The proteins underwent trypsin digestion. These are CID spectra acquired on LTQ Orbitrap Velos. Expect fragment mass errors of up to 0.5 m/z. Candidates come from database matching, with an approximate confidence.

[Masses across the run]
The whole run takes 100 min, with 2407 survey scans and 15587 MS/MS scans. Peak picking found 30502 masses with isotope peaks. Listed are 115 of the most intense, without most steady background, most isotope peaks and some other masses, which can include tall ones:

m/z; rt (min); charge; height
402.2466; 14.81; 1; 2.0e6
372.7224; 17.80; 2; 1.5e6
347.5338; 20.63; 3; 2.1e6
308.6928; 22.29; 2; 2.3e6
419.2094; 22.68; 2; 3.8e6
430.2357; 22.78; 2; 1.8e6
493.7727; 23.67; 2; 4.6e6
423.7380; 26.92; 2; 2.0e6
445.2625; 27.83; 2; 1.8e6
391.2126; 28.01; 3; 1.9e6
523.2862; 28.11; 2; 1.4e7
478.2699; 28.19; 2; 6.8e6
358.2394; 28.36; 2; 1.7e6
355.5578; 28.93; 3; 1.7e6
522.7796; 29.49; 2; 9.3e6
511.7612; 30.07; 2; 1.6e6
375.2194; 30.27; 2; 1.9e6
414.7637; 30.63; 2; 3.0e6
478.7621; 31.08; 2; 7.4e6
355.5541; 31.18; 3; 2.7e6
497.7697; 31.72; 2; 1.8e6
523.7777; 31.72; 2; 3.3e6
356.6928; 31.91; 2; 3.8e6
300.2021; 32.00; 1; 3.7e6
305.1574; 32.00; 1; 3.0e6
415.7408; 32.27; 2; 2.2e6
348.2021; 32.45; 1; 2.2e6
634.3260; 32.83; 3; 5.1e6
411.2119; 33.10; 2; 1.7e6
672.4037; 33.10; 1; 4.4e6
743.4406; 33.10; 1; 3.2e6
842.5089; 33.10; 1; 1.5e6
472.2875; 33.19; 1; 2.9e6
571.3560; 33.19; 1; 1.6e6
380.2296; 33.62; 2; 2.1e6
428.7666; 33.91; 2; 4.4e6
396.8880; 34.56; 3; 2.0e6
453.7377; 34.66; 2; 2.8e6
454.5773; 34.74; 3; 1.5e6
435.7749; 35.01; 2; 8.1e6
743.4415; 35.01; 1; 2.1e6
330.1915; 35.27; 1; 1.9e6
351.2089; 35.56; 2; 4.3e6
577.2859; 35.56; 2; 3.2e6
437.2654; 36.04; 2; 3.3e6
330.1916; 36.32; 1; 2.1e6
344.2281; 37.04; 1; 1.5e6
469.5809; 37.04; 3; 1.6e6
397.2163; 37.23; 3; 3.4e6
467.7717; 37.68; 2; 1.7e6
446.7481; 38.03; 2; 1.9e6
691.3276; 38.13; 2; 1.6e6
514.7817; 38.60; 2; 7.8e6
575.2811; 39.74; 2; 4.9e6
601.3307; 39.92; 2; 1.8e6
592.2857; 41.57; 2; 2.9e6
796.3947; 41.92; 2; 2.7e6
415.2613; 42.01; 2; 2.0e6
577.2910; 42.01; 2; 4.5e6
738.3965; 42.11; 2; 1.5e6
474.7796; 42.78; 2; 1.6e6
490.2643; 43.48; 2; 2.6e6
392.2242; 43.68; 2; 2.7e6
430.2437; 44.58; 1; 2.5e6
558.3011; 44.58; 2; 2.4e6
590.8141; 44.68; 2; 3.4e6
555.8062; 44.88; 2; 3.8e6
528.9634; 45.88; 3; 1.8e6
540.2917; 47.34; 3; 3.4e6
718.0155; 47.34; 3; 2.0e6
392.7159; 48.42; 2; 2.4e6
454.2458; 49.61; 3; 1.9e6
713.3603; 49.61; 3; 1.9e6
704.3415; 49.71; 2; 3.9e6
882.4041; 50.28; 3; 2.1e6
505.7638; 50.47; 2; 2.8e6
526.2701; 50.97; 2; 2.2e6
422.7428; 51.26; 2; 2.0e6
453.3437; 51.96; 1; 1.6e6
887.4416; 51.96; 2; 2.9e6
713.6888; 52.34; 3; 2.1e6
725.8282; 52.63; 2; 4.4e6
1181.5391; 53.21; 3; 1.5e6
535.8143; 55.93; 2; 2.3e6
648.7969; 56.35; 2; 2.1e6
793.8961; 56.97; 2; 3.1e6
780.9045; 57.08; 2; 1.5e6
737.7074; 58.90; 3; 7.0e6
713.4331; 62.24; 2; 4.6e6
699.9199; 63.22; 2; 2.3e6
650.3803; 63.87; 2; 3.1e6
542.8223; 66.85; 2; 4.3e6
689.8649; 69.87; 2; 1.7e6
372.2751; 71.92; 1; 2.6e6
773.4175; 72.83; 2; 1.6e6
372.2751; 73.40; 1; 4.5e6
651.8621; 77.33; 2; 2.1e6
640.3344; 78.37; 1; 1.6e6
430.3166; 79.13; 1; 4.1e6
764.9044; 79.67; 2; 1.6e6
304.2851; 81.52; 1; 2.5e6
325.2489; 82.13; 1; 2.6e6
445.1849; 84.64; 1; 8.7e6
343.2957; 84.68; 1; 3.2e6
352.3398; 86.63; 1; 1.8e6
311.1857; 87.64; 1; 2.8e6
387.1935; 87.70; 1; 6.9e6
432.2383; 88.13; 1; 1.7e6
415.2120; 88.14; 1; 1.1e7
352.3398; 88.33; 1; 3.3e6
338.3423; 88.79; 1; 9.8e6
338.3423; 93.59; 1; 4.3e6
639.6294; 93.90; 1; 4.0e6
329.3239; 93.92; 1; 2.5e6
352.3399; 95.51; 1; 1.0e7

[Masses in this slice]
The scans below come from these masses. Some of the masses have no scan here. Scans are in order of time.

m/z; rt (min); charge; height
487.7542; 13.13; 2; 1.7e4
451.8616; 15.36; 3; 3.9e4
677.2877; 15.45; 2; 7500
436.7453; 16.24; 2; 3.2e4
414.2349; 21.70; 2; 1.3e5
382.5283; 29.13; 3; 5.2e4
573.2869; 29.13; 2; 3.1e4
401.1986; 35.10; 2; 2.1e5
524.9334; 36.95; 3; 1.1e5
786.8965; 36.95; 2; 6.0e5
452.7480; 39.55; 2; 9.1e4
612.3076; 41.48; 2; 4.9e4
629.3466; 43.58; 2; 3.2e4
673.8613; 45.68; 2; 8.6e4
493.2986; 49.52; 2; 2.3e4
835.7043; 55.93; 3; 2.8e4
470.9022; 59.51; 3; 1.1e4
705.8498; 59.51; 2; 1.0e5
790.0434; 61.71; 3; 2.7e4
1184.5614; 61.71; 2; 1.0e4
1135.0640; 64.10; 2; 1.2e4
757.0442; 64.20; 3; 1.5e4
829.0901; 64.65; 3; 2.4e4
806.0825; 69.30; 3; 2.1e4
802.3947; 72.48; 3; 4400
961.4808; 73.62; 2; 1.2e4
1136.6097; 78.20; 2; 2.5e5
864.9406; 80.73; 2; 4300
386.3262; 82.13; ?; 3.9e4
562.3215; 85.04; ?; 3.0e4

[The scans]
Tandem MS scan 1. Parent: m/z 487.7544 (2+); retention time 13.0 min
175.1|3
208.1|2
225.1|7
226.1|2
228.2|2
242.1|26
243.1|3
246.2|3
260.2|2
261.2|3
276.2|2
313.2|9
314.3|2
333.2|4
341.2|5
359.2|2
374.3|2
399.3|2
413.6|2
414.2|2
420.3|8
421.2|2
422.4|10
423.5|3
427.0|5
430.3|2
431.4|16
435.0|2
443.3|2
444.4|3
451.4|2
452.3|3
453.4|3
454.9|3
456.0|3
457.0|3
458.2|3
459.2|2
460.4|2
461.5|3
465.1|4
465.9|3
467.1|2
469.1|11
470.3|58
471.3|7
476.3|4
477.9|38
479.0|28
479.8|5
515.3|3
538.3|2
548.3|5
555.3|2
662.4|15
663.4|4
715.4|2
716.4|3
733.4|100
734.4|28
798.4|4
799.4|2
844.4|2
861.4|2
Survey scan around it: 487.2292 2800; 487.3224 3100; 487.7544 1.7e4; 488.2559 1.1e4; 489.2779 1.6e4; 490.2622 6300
Fragment ions:
175.1: y1 +R
276.2: y2 +T
333.2: y3 +G
420.3: y4 +S
548.3: y5 +Q
662.4: y6 +N
733.4: y7 +A
861.4: y8 +Q
431.4: y8++
242.1: b2 +IQ
313.2: b3 +A
555.3: b5 +NQ
715.4: y7-H2O
716.4: y7-NH3
422.4: y8-H2O++
225.1: b2-NH3
538.3: b5-NH3
399.3: a4
421.2: y4 isotope
663.4: y6 isotope
734.4: y7 isotope
Leading candidate: IQANQSGTR (firm, 99%)

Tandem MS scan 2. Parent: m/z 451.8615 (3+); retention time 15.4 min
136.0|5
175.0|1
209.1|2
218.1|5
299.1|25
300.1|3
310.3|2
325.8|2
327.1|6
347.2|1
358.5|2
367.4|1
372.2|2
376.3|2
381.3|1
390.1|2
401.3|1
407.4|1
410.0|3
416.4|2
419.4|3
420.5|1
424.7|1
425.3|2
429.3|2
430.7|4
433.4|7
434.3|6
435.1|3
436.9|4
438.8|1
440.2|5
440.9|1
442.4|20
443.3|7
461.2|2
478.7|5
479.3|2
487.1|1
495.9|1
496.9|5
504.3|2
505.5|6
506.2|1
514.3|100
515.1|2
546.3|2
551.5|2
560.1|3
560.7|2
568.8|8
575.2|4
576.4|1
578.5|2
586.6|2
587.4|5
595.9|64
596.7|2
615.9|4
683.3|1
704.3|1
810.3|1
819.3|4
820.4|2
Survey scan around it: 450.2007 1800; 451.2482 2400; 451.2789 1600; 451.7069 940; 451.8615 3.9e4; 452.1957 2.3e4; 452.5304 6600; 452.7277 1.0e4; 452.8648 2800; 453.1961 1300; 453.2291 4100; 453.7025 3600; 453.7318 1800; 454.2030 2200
Fragment ions:
218.1: y2 +AK
575.2: y5 +NNE
819.3: y7 +DE
478.7: y8++ +H
514.3: y9++ +A
595.9: y10++ +Y
327.1: b2 +YY
325.8: b5++ +AHD
504.3: b8++ +ENN
568.8: b9++ +E
299.1: a2
576.4: y5 isotope
820.4: y7 isotope
Leading candidate: YYAHDENNEAK (firm, 99%)

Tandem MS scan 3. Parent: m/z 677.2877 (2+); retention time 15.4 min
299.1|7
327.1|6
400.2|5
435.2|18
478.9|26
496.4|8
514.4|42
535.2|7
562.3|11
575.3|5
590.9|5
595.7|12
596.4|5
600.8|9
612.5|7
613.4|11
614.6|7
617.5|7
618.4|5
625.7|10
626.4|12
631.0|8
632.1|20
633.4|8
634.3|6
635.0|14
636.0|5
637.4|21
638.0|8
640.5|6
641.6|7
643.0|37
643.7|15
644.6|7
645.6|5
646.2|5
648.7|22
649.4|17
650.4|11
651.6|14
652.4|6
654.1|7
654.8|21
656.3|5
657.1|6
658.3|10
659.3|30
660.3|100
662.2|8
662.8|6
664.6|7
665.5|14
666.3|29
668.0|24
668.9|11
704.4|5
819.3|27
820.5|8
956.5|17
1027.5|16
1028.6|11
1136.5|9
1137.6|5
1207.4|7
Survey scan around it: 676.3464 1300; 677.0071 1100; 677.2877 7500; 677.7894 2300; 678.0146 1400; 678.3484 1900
The same neutral mass as scan 2, at another charge and at about the same time. Shared peaks include scan 2's b2, y5, y7, y8++ and y9++.
Fragment ions:
575.3: y5
704.4: y6 +E
819.3: y7 +D
956.5: y8 +H
478.9: y8++
1027.5: y9 +A
514.4: y9++
327.1: b2 +YY
535.2: b4 +AH
1136.5: b9
1207.4: b10 +A
299.1: a2
820.5: y7 isotope
1028.6: y9 isotope
1137.6: b9 isotope
Leading candidate: YYAHDENNEAK (firm, 99%)

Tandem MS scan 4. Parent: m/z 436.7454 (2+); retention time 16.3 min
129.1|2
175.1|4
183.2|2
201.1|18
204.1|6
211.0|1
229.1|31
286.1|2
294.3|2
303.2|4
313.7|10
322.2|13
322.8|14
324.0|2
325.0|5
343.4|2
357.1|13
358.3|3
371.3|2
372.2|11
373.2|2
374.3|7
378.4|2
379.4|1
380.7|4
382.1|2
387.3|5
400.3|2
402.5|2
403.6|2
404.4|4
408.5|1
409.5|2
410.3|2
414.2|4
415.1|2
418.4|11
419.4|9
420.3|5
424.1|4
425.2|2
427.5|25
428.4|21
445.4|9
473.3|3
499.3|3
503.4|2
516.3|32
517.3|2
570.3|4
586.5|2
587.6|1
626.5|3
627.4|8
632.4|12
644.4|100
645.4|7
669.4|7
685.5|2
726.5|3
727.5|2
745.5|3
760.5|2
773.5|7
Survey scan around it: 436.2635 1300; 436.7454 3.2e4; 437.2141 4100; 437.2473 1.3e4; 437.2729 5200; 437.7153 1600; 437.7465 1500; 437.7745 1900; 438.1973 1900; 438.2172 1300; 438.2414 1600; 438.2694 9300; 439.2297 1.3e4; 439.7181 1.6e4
Fragment ions:
204.1: y2 +GK
303.2: y3 +V
374.3: y4 +A
445.4: y5 +A
516.3: y6 +A
644.4: y7 +Q
322.8: y7++
773.5: y8 +E
387.3: y8++
229.1: b2 +VE
357.1: b3 +Q
570.3: b6 +AAA
669.4: b7 +V
726.5: b8 +G
627.4: y7-NH3
201.1: a2
358.3: b3 isotope
517.3: y6 isotope
645.4: y7 isotope
Leading candidate: VEQAAAVGK (firm, 99%)

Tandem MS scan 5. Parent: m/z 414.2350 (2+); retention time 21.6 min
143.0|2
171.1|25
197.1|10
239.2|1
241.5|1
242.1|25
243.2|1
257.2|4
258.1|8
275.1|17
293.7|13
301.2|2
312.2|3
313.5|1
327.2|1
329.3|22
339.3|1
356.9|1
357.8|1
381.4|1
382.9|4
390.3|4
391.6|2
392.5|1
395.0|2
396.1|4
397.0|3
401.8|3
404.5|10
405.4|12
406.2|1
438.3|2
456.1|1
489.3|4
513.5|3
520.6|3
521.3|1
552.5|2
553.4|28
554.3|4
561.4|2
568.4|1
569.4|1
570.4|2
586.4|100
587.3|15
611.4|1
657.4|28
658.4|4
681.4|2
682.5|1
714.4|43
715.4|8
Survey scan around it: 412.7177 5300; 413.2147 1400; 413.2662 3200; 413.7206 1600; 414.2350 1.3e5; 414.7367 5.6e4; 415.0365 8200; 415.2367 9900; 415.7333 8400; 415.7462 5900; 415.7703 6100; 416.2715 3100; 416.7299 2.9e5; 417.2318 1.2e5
Fragment ions:
275.1: y2 +QK
390.3: y3 +D
489.3: y4 +V
586.4: y5 +P
293.7: y5++
657.4: y6 +A
329.3: y6++
714.4: y7 +G
171.1: b2 +IG
242.1: b3 +A
438.3: b5 +PV
553.4: b6 +D
257.2: y2-H2O
258.1: y2-NH3
405.4: parent-H2O++
554.3: b6 isotope
587.3: y5 isotope
658.4: y6 isotope
715.4: y7 isotope
Leading candidate: IGAPVDQK (firm, 99%)

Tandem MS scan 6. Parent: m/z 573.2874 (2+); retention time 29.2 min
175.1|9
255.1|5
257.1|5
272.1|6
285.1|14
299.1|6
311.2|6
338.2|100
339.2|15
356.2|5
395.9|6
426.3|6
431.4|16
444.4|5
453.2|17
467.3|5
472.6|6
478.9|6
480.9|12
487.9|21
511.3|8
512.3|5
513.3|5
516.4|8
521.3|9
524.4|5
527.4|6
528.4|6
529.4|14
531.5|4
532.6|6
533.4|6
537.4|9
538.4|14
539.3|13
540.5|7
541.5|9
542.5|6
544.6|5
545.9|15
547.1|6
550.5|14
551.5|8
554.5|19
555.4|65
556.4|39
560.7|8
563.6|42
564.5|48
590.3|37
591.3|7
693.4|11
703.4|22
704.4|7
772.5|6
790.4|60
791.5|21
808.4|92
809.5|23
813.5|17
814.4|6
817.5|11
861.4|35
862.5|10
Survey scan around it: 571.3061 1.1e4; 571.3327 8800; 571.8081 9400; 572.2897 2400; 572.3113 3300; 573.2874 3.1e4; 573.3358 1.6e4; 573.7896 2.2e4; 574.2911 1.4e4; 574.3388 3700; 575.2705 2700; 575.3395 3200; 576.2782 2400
Fragment ions:
175.1: y1 +R
338.2: y2 +Y
453.2: y3 +D
590.3: y4 +H
703.4: y5 +I
790.4: y6 +S
861.4: y7 +A
431.4: y7++
487.9: y8++ +L
285.1: b3 +GNL
356.2: b4 +A
693.4: b7 +SIH
808.4: b8 +D
772.5: y6-H2O
426.3: b5-NH3
257.1: a3
564.5: parent-H2O++
591.3: y4 isotope
704.4: y5 isotope
791.5: y6 isotope
809.5: b8 isotope
862.5: y7 isotope
Leading candidate: GNLASIHDYR (firm, 99%)

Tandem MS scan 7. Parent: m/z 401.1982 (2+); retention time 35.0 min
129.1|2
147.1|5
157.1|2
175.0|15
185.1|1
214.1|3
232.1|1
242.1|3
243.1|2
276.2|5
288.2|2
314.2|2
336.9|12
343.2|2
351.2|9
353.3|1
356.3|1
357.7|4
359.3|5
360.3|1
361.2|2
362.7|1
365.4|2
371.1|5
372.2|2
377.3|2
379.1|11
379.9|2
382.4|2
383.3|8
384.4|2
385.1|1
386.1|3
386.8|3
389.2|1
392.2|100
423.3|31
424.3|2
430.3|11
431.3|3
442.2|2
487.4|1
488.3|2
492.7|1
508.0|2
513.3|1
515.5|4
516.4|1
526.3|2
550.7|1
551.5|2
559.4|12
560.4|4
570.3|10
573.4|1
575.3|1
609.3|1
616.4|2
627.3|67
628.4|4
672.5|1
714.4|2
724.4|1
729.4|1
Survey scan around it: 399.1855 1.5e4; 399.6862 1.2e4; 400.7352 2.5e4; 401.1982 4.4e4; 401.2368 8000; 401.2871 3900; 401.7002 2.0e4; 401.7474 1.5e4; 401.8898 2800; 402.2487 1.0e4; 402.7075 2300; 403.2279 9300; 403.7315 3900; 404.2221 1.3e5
Fragment ions:
276.2: y2 +TR
423.3: y3 +F
570.3: y4 +F
627.3: y5 +G
357.7: y6++ +S
379.1: b4
526.3: b5 +F
214.1: b3-H2O
147.1: a2
351.2: a4
175.0: b2 or y1
392.2: parent-H2O++
379.9: b4 isotope
424.3: y3 isotope
628.4: y5 isotope
Leading candidate: SSGFFTR (firm, 99%)

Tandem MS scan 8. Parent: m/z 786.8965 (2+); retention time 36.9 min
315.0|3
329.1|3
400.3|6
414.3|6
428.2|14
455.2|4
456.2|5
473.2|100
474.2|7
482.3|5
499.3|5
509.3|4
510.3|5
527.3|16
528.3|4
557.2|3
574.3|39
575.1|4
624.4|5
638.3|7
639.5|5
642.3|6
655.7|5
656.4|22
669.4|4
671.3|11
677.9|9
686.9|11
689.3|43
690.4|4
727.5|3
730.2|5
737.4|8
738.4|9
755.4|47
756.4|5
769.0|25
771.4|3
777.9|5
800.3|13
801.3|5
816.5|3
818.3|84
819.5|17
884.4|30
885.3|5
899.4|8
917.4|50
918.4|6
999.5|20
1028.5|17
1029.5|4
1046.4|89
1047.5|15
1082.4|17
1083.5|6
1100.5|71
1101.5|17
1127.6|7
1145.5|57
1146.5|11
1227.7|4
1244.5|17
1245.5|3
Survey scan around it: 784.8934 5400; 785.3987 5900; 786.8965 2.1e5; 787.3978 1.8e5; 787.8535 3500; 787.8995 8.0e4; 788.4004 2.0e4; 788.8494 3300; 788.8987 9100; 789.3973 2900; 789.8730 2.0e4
Fragment ions:
473.2: y4
574.3: y5 +T
689.3: y6 +D
818.3: y7 +E
917.4: y8 +V
1046.4: y9 +E
1145.5: y10 +V
1244.5: y11 +V
686.9: y12++ +Q
329.1: b3 +ISQ
428.2: b4 +V
527.3: b5 +V
656.4: b6 +E
755.4: b7 +V
884.4: b8 +E
999.5: b9 +D
1100.5: b10 +T
455.2: y4-H2O
456.2: y4-NH3
557.2: y5-NH3
671.3: y6-H2O
800.3: y7-H2O
899.4: y8-H2O
1028.5: y9-H2O
1127.6: y10-H2O
677.9: y12-H2O++
509.3: b5-H2O
510.3: b5-NH3
638.3: b6-H2O
737.4: b7-H2O
738.4: b7-NH3
1082.4: b10-H2O
400.3: a4
499.3: a5
727.5: a7
777.9: parent-H2O++
474.2: y4 isotope
528.3: b5 isotope
575.1: y5 isotope
690.4: y6 isotope
756.4: b7 isotope
819.5: y7 isotope
885.3: b8 isotope
918.4: y8 isotope
1047.5: y9 isotope
1101.5: b10 isotope
1146.5: y10 isotope
1245.5: y11 isotope
Leading candidate: ISQVVEVEDTPSNR (firm, 99%)

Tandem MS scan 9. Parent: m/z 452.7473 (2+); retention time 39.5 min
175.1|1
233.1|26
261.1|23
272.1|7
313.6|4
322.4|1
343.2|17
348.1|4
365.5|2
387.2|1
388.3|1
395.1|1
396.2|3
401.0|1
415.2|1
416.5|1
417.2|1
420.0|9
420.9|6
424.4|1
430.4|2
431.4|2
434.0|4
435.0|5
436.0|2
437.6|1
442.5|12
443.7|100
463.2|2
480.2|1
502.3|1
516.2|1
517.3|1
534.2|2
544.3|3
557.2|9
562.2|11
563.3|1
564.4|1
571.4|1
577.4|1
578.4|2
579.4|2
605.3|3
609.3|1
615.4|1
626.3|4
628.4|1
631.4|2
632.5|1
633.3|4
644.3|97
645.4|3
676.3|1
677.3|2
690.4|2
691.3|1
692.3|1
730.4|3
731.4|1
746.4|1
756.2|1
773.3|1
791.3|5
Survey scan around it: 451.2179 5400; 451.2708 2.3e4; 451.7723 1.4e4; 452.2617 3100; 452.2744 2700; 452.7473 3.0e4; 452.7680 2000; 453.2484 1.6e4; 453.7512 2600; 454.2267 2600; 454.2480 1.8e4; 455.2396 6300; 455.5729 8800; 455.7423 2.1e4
Fragment ions:
272.1: y2 +PR
343.2: y3 +A
557.2: y5 +DV
644.3: y6 +S
791.3: y7 +F
396.2: y7++
261.1: b2 +LF
348.1: b3 +S
463.2: b4 +D
562.2: b5 +V
633.3: b6 +A
730.4: b7 +P
626.3: y6-H2O
313.6: y6-H2O++
544.3: b5-H2O
233.1: a2
534.2: a5
605.3: a6
443.7: parent-H2O++
563.3: b5 isotope
645.4: y6 isotope
731.4: b7 isotope
Leading candidate: LFSDVAPR (firm, 99%)

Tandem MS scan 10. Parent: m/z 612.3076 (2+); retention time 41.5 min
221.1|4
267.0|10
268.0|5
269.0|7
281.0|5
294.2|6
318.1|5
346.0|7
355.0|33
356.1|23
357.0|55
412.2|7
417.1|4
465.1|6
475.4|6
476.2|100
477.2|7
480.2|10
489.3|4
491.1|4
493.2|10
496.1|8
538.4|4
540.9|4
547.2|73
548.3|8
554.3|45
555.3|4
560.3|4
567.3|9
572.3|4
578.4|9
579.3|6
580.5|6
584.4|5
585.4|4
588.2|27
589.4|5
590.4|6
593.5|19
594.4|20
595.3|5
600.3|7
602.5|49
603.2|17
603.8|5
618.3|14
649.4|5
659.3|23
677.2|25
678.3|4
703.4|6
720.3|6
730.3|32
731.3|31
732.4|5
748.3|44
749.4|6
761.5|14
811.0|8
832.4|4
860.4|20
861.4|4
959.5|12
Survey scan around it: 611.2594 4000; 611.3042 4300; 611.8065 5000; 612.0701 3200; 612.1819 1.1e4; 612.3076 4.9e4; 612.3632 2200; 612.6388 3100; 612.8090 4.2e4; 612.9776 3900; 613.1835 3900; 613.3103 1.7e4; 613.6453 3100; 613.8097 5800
Fragment ions:
476.2: y4
547.2: y5 +A
618.3: y6 +A
731.3: y7 +L
860.4: y8 +E
959.5: y9 +V
480.2: y9++
493.2: b4
677.2: b6 +LA
748.3: b7 +A
588.2: b5-H2O
659.3: b6-H2O
730.3: b7-H2O
649.4: a6
603.2: parent-H2O++
477.2: y4 isotope
548.3: y5 isotope
589.4: b5-H2O isotope
678.3: b6 isotope
732.4: y7 isotope
749.4: b7 isotope
861.4: y8 isotope
Leading candidate: YTVELAAPGM(ox)R (good, 95%)

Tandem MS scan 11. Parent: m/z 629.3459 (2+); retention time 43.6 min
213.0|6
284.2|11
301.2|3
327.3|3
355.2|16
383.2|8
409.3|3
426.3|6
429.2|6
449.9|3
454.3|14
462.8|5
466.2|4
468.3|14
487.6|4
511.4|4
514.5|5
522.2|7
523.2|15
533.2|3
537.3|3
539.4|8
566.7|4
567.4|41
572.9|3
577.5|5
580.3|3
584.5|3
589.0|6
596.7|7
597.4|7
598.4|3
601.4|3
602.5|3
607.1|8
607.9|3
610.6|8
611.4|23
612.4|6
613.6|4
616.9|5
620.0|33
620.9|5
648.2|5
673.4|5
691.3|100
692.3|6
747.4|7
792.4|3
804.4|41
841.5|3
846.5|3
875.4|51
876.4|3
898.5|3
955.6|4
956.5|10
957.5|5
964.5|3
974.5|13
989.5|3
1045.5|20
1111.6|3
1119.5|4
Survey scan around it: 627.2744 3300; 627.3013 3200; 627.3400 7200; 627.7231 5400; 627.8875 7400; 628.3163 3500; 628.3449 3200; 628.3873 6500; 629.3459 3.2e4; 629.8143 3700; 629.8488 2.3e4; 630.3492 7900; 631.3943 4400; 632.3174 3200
Fragment ions:
466.2: y4
691.3: y6 +PQ
804.4: y7 +L
875.4: y8 +A
974.5: y9 +V
1045.5: y10 +A
523.2: y10++
284.2: b3 +LVA
383.2: b4 +V
454.3: b5 +A
567.4: b6 +L
792.4: b8 +PQ
964.5: b10 +GD
1111.6: b11 +M(ox)
956.5: y9-H2O
355.2: a4
426.3: a5
539.4: a6
620.0: parent-H2O++
692.3: y6 isotope
876.4: y8 isotope
Leading candidate: LVAVALPQGDM(ox)K (firm, 99%)

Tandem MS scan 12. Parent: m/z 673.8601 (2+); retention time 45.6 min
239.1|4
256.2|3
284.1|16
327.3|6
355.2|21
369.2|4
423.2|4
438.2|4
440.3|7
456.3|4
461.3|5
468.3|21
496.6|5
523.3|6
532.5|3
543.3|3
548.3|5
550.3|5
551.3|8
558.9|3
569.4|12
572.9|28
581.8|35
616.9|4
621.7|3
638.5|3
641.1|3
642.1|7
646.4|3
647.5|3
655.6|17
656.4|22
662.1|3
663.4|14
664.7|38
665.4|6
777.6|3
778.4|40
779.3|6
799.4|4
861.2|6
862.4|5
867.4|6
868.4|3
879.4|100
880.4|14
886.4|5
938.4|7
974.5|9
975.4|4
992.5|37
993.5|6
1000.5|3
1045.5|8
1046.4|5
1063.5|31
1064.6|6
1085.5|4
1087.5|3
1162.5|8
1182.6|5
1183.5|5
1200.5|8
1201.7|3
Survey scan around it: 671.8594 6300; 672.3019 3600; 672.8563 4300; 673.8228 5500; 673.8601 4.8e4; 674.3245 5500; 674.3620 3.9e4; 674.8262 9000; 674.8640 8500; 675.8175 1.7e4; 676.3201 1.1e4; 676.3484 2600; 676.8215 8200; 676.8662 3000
Fragment ions:
461.3: y4
548.3: y5 +S
663.4: y6 +D
778.4: y7 +D
879.4: y8 +T
992.5: y9 +L
1063.5: y10 +A
1162.5: y11 +V
581.8: y11++
284.1: b3 +AIV
355.2: b4 +A
468.3: b5 +L
569.4: b6 +T
799.4: b8 +DD
886.4: b9 +S
1000.5: b10 +N
1087.5: b11 +S
1200.5: b12 +I
974.5: y9-H2O
1045.5: y10-H2O
572.9: y11-H2O++
551.3: b6-H2O
1182.6: b12-H2O
256.2: a3
327.3: a4
656.4: a7
664.7: parent-H2O++
779.3: y7 isotope
880.4: y8 isotope
993.5: y9 isotope
1064.6: y10 isotope
1201.7: b12 isotope
Leading candidate: AIVALTDDSNSIK (firm, 99%)

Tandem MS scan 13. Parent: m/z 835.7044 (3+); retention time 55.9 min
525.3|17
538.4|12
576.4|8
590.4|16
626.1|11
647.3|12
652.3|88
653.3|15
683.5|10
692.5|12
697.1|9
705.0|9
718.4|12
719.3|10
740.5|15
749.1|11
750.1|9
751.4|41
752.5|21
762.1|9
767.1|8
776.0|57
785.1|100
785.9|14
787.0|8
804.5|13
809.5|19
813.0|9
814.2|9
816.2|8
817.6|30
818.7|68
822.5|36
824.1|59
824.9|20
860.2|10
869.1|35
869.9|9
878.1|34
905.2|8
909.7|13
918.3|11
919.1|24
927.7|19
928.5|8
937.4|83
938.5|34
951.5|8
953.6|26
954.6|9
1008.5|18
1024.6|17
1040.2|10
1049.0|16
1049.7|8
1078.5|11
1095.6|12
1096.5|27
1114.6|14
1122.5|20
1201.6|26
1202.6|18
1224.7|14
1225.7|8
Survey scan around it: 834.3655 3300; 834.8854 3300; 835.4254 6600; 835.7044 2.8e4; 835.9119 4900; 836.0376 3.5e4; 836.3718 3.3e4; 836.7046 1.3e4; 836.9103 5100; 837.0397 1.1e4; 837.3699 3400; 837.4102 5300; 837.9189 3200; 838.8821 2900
Fragment ions:
538.4: y4
652.3: y5 +N
751.4: y6 +V
822.5: y7 +A
937.4: y8 +D
1008.5: y9 +A
1122.5: y10 +N
1096.5: b9
692.5: b12++ +TAD
785.1: b14++ +NA
878.1: b16++ +DA
927.7: b17++ +V
1049.0: b19++ +NE
1078.5: b9-H2O
776.0: b14-H2O++
869.1: b16-H2O++
653.3: y5 isotope
752.5: y6 isotope
938.5: y8 isotope
Leading candidate: EGTYHIM(ox)TFTADNADAVNEFSR (good, 90%)

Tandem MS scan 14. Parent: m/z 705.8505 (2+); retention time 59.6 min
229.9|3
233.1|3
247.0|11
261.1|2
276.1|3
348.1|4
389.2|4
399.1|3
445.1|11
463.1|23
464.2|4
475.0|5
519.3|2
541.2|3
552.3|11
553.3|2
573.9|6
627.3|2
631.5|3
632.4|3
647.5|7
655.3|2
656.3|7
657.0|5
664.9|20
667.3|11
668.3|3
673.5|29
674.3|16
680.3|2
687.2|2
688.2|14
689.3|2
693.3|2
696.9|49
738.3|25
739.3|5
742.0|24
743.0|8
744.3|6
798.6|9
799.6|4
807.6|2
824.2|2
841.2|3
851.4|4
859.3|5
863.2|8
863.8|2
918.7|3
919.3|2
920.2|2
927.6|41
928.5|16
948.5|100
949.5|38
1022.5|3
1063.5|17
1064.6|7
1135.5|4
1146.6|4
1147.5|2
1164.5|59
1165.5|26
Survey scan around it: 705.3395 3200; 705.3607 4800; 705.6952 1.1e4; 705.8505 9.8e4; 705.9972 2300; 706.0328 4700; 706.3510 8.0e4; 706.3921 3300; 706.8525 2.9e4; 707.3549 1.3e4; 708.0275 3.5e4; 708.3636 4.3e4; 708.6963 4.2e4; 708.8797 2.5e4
Fragment ions:
276.1: y2 +TR
389.2: y3 +L
552.3: y4 +Y
667.3: y5 +D
738.3: y6 +A
851.4: y7 +I
948.5: y8 +P
1063.5: y9 +D
1164.5: y10 +T
247.0: b2 +VM(ox)
348.1: b3 +T
463.1: b4 +D
744.3: b7 +PIA
859.3: b8 +D
1022.5: b9 +Y
1135.5: b10 +L
1146.6: y10-H2O
445.1: b4-H2O
655.3: b6-H2O
696.9: parent-H2O++
464.2: b4 isotope
553.3: y4 isotope
668.3: y5 isotope
739.3: y6 isotope
949.5: y8 isotope
1064.6: y9 isotope
1165.5: y10 isotope
Leading candidate: VM(ox)TDPIADYLTR (firm, 99%)

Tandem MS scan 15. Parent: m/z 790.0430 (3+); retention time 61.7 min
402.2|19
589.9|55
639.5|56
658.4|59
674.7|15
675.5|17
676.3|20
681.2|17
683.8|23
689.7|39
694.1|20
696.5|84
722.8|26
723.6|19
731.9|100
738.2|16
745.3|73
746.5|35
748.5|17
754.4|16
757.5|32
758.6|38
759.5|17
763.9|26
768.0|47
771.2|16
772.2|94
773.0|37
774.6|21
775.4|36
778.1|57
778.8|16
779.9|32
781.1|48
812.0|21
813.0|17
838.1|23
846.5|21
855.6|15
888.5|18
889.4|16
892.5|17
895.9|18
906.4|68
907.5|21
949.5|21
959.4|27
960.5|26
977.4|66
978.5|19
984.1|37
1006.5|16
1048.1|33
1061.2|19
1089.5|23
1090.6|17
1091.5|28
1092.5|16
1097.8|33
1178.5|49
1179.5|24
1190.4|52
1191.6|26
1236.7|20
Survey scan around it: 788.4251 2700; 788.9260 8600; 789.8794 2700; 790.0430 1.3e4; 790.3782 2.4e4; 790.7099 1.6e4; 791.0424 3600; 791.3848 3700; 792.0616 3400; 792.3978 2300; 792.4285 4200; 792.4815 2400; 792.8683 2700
Fragment ions:
402.2: y4
658.4: y7 +GQA
745.3: y8 +S
892.5: y9 +F
949.5: y10 +G
1006.5: y11 +G
1178.5: y13 +N(deam)G
589.9: y13++
639.5: y14++ +V
696.5: y15++ +N
731.9: y16++ +A
838.1: y18++ +VL
895.9: y19++ +D
906.4: b8
977.4: b9 +A
1091.5: b10 +N
1190.4: b11 +V
984.1: b20++
1048.1: b22++ +GA
1097.8: b23++ +V
676.3: b6-H2O
888.5: b8-H2O
959.4: b9-H2O
746.5: y8 isotope
907.5: b8 isotope
978.5: b9 isotope
1092.5: b10 isotope
1179.5: y13 isotope
1191.6: b11 isotope
Leading candidate: TEGQYDVLANVN(deam)GGGFSGQAGAVR (good, 95%)

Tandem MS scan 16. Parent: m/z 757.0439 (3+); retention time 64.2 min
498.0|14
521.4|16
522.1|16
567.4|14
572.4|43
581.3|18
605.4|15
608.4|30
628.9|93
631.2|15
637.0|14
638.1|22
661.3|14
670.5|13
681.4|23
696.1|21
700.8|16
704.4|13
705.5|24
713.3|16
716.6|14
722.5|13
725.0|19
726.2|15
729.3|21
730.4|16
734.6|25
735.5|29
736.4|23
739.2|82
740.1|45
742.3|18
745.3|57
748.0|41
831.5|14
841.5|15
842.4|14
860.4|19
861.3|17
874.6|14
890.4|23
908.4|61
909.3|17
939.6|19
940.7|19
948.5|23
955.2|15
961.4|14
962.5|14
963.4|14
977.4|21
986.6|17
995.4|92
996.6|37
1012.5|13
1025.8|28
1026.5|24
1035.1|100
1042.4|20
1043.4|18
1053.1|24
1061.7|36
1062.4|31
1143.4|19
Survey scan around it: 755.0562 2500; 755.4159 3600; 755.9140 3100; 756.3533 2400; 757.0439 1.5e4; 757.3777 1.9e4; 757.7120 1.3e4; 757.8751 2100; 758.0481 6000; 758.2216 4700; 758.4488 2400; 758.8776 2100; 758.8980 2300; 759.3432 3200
Fragment ions:
521.4: y4
608.4: y5 +S
908.4: y8 +N(deam)GQ
995.4: y9 +S
605.4: y11++ +TL
705.5: y13++ +TV
1035.1: y20++
860.4: b9
961.4: b10 +T
581.3: b12++ +VT
638.1: b13++ +L
681.4: b14++ +S
739.2: b15++ +N(deam)
831.5: b17++ +GQ
948.5: b19++ +SF
890.4: y8-H2O
977.4: y9-H2O
572.4: b12-H2O++
628.9: b13-H2O++
909.3: y8 isotope
996.6: y9 isotope
Leading candidate: TVSEATDGVTVTLSN(deam)GQSFNIK (good, 90%)

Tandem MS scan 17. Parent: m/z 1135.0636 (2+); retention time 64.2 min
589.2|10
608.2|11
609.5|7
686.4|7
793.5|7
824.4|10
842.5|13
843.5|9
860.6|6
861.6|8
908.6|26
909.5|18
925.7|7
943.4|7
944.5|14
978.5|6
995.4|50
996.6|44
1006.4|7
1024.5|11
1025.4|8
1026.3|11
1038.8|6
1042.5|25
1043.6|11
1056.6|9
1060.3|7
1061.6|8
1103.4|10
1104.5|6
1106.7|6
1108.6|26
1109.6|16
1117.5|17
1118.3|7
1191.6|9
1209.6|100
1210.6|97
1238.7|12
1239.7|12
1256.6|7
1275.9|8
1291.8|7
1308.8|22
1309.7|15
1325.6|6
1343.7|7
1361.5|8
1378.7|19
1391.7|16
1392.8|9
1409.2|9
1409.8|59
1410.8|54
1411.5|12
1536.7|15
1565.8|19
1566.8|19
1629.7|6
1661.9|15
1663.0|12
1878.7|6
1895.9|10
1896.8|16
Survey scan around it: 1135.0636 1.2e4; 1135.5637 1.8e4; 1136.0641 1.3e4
Same neutral mass as scan 16, at another charge and at about the same time. The peaks in common include that scan's b9, y5, y8 and y9.
Fragment ions:
608.2: y5
793.5: y7 +GQ
908.6: y8 +N(deam)
995.4: y9 +S
1108.6: y10 +L
1209.6: y11 +T
1308.8: y12 +V
1409.8: y13 +T
1565.8: y15 +GV
589.2: b6
860.6: b9 +DGV
1361.5: b14
1661.9: b17 +N(deam)GQ
1895.9: b19 +SF
978.5: y9-NH3
1191.6: y11-H2O
1291.8: y12-NH3
1026.3: y20-H2O++
686.4: b7-H2O
842.5: b9-H2O
943.4: b10-H2O
1042.5: b11-H2O
1256.6: b13-H2O
1343.7: b14-H2O
1878.7: b19-NH3
843.5: b9-H2O isotope
909.5: y8 isotope
1043.6: b11-H2O isotope
1109.6: y10 isotope
1309.7: y12 isotope
1410.8: y13 isotope
1566.8: y15 isotope
1663.0: b17 isotope
Leading candidate: TVSEATDGVTVTLSN(deam)GQSFNIK (good, 95%)

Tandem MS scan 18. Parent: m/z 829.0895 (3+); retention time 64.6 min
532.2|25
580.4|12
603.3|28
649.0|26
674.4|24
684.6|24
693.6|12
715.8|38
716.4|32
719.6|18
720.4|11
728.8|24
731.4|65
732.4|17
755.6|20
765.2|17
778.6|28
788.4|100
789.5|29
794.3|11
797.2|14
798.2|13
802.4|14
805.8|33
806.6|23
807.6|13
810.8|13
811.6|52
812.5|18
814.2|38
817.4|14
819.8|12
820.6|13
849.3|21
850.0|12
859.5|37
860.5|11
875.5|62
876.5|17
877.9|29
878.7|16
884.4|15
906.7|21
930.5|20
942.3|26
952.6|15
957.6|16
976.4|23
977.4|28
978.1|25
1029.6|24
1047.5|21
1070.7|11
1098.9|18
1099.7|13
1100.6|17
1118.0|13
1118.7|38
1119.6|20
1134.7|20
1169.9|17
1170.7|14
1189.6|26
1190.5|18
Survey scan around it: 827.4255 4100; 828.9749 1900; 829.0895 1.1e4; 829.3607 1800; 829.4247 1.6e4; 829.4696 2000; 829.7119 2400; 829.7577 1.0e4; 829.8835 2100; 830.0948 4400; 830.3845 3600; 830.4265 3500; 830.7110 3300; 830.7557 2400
Fragment ions:
532.2: y6
603.3: y7 +A
674.4: y8 +A
731.4: y9 +G
788.4: y10 +G
859.5: y11 +A
930.5: y12 +A
1029.6: y13 +V
1100.6: y14 +A
649.0: y16++ +PV
755.6: y19++ +AAA
805.8: y20++ +T
957.6: y23++ +FGV
875.5: b8
976.4: b9 +T
1047.5: b10 +A
1118.7: b11 +A
1189.6: b12 +A
693.6: b14++ +PV
778.6: b16++ +AV
814.2: b17++ +A
877.9: b19++ +AG
906.7: b20++ +G
942.3: b21++ +A
1070.7: b24++ +ADA
1134.7: b26++ +GA
684.6: y17++ or b14-H2O++
732.4: y9 isotope
789.5: y10 isotope
860.5: y11 isotope
876.5: b8 isotope
1119.6: b11 isotope
1190.5: b12 isotope
Leading candidate: AIEEEFGVTAAAPVAVAAGGAADAGAAK (firm, 99%)

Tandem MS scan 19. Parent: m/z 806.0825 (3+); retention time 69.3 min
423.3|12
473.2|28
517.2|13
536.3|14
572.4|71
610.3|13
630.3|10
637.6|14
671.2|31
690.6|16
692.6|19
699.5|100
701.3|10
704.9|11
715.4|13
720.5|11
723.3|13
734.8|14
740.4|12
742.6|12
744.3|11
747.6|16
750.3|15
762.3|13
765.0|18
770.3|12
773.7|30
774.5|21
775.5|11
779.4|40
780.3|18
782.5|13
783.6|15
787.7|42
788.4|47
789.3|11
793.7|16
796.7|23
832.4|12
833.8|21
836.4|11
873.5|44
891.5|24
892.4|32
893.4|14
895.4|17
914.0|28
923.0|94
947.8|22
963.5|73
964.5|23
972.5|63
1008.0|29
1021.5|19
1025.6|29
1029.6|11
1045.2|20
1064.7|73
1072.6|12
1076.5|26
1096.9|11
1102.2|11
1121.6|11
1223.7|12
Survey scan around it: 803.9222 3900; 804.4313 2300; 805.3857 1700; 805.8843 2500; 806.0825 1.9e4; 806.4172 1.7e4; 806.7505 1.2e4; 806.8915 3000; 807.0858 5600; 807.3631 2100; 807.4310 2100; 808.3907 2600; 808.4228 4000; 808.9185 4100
Fragment ions:
473.2: y4
572.4: y5 +V
671.2: y6 +V
1029.6: y9 +DDQ
833.8: y15++
891.5: y16++ +D
947.8: y17++ +I
1021.5: y18++ +F
750.3: b7
637.6: b12++
873.5: b16++
923.0: b17++ +V
972.5: b18++ +V
1008.0: b19++ +A
1064.7: b20++ +I
1121.6: b21++ +N
963.5: b18-H2O++
Leading candidate: ASSEFIDPAKLDLDDQVVAINR (firm, 99%)

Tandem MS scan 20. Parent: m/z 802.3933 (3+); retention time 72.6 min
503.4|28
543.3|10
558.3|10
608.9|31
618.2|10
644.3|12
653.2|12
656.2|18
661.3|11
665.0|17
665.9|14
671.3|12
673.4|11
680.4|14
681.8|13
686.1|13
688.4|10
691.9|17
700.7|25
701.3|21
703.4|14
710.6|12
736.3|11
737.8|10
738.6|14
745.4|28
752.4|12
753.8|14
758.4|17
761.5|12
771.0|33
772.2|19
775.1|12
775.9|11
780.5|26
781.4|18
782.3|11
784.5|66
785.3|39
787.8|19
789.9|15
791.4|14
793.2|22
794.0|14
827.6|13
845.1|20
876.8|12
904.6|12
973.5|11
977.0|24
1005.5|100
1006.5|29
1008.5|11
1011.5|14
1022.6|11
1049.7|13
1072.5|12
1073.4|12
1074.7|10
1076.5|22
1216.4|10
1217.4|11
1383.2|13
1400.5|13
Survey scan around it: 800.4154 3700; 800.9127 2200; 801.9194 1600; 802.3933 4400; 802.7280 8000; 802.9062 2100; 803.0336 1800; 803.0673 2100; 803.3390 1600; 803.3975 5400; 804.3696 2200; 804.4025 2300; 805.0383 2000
Fragment ions:
653.2: y5
752.4: y6 +V
1005.5: y9 +PGV
503.4: y9++
1076.5: y10 +A
737.8: y14++
1074.7: y20++
558.3: b4
673.4: b5 +D
1216.4: b11
608.9: b11++
827.6: b16++
977.0: b19++ +VVT
656.2: b5-NH3 or b12-H2O++
1006.5: y9 isotope
Leading candidate: EQWNDGSNTLAIAPGVVVTYDR (good, 90%)

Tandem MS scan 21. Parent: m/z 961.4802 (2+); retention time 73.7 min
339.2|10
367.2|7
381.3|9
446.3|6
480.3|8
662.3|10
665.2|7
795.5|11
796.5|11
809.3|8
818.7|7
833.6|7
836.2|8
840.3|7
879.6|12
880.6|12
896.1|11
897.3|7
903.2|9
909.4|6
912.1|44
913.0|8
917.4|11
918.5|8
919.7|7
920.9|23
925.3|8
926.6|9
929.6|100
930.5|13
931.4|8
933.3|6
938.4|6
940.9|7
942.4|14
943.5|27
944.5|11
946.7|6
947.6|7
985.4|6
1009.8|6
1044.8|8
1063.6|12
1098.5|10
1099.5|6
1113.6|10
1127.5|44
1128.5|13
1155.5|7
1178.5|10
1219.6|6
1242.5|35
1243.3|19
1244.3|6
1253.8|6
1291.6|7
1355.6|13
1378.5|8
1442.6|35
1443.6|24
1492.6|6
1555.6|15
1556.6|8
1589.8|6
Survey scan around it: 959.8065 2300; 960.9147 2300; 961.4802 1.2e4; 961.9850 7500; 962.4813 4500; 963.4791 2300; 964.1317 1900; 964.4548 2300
Fragment ions:
446.3: y4
662.3: y6 +SE
809.3: y7 +F
1127.5: y10 +GNM(ox)
1242.5: y11 +D
1355.6: y12 +L
1442.6: y13 +S
1555.6: y14 +L
912.1: y17++ +PGI
367.2: b4
480.3: b5 +L
795.5: b8 +SLD
1113.6: b11 +GNM(ox)
1589.8: b15
938.4: y8-H2O
339.2: a4
1128.5: y10 isotope
1443.6: y13 isotope
1556.6: y14 isotope
Leading candidate: VPGILSLDGNM(ox)FSELADK (firm, 99%)

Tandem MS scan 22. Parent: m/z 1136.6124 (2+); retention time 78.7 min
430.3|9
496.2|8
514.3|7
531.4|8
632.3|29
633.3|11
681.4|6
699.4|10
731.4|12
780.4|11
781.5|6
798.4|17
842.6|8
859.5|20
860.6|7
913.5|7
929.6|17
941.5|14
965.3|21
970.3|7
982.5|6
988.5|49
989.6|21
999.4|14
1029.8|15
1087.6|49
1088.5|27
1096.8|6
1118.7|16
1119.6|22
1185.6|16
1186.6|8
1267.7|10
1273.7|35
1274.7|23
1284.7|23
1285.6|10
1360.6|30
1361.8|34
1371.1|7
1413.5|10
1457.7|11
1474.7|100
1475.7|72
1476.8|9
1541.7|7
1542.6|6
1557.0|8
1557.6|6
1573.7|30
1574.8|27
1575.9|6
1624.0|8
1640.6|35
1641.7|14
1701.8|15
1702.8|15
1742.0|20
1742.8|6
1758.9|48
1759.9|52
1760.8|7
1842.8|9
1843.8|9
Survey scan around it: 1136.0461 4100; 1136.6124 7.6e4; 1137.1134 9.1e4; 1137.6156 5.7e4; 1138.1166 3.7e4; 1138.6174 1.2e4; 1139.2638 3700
Fragment ions:
430.3: y4
531.4: y5 +T
632.3: y6 +T
731.4: y7 +V
859.5: y8 +Q
988.5: y9 +E
1087.6: y10 +V
1273.7: y11 +W
1360.6: y12 +S
1474.7: y13 +N
1573.7: y14 +V
1701.8: y15 +Q
1758.9: y16 +G
929.6: y17++ +V
965.3: y18++ +A
1029.8: y19++ +E
699.4: b7
798.4: b8 +V
999.4: b10 +NS
1185.6: b11 +W
1284.7: b12 +V
1541.7: b14 +EQ
1640.6: b15 +V
1842.8: b17 +TT
1457.7: y13-NH3
496.2: b5-H2O
681.4: b7-H2O
780.4: b8-H2O
982.5: b10-NH3
842.6: y15-H2O++ or y8-NH3
1742.0: b16 or y16-NH3
633.3: y6 isotope
860.6: y8 isotope
989.6: y9 isotope
1088.5: y10 isotope
1186.6: b11 isotope
1274.7: y11 isotope
1285.6: b12 isotope
1475.7: y13 isotope
1542.6: b14 isotope
1574.8: y14 isotope
1641.7: b15 isotope
1702.8: y15 isotope
1759.9: y16 isotope
1843.8: b17 isotope
Leading candidate: TLEAVGQVNSWVEQVTTGLIK (firm, 99%)

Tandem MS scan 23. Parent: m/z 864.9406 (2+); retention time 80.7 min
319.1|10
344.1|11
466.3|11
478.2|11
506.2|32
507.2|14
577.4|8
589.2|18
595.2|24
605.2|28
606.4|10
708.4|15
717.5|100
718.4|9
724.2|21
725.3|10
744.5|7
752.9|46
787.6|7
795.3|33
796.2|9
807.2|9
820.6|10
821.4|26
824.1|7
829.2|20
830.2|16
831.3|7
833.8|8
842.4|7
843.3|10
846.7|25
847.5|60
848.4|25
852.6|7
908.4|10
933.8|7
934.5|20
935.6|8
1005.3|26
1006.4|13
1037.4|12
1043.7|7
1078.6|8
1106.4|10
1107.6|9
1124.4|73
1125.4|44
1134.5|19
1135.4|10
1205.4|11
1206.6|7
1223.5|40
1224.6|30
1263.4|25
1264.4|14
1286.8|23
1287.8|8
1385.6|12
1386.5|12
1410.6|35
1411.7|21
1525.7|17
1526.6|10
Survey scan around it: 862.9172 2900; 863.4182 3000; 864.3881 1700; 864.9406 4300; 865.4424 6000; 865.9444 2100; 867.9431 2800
Fragment ions:
319.1: y3 +DGK
466.3: y4 +F
595.2: y5 +E
724.2: y6 +E
795.3: y7 +A
908.4: y8 +L
1037.4: y9 +E
1124.4: y10 +S
1223.5: y11 +V
717.5: y13++ +PI
752.9: y14++ +A
506.2: b5
605.2: b6 +V
821.4: b8 +SE
934.5: b9 +L
1005.3: b10 +A
1134.5: b11 +E
1410.6: b13 +EF
1525.7: b14 +D
1106.4: y10-H2O
708.4: y13-H2O++
478.2: a5
577.4: a6
507.2: b5 isotope
606.4: b6 isotope
725.3: y6 isotope
796.2: y7 isotope
935.6: b9 isotope
1006.4: b10 isotope
1125.4: y10 isotope
1135.4: b11 isotope
1224.6: y11 isotope
1411.7: b13 isotope
1526.6: b14 isotope
Leading candidate: (pyro)-QIAPIVSELAEEFDGK (firm, 99%)

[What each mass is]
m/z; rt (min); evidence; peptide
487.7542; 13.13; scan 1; IQANQSGTR
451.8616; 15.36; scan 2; YYAHDENNEAK
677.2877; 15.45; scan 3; YYAHDENNEAK
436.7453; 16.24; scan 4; VEQAAAVGK
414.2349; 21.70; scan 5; IGAPVDQK
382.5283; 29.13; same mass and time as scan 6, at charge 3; GNLASIHDYR
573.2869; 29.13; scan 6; GNLASIHDYR
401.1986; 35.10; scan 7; SSGFFTR
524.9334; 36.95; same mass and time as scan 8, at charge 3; ISQVVEVEDTPSNR
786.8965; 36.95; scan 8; ISQVVEVEDTPSNR
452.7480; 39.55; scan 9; LFSDVAPR
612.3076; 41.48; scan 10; YTVELAAPGM(ox)R
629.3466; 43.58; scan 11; LVAVALPQGDM(ox)K
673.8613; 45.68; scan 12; AIVALTDDSNSIK
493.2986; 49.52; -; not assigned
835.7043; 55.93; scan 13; EGTYHIM(ox)TFTADNADAVNEFSR
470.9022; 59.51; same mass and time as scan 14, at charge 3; VM(ox)TDPIADYLTR
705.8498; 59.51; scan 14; VM(ox)TDPIADYLTR
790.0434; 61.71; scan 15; TEGQYDVLANVN(deam)GGGFSGQAGAVR
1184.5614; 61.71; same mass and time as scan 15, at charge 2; TEGQYDVLANVN(deam)GGGFSGQAGAVR
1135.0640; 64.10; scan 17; TVSEATDGVTVTLSN(deam)GQSFNIK
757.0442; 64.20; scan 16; TVSEATDGVTVTLSN(deam)GQSFNIK
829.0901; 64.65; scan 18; AIEEEFGVTAAAPVAVAAGGAADAGAAK
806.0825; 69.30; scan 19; ASSEFIDPAKLDLDDQVVAINR
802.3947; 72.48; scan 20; EQWNDGSNTLAIAPGVVVTYDR
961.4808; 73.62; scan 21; VPGILSLDGNM(ox)FSELADK
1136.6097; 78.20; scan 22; TLEAVGQVNSWVEQVTTGLIK
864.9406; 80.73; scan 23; (pyro)-QIAPIVSELAEEFDGK
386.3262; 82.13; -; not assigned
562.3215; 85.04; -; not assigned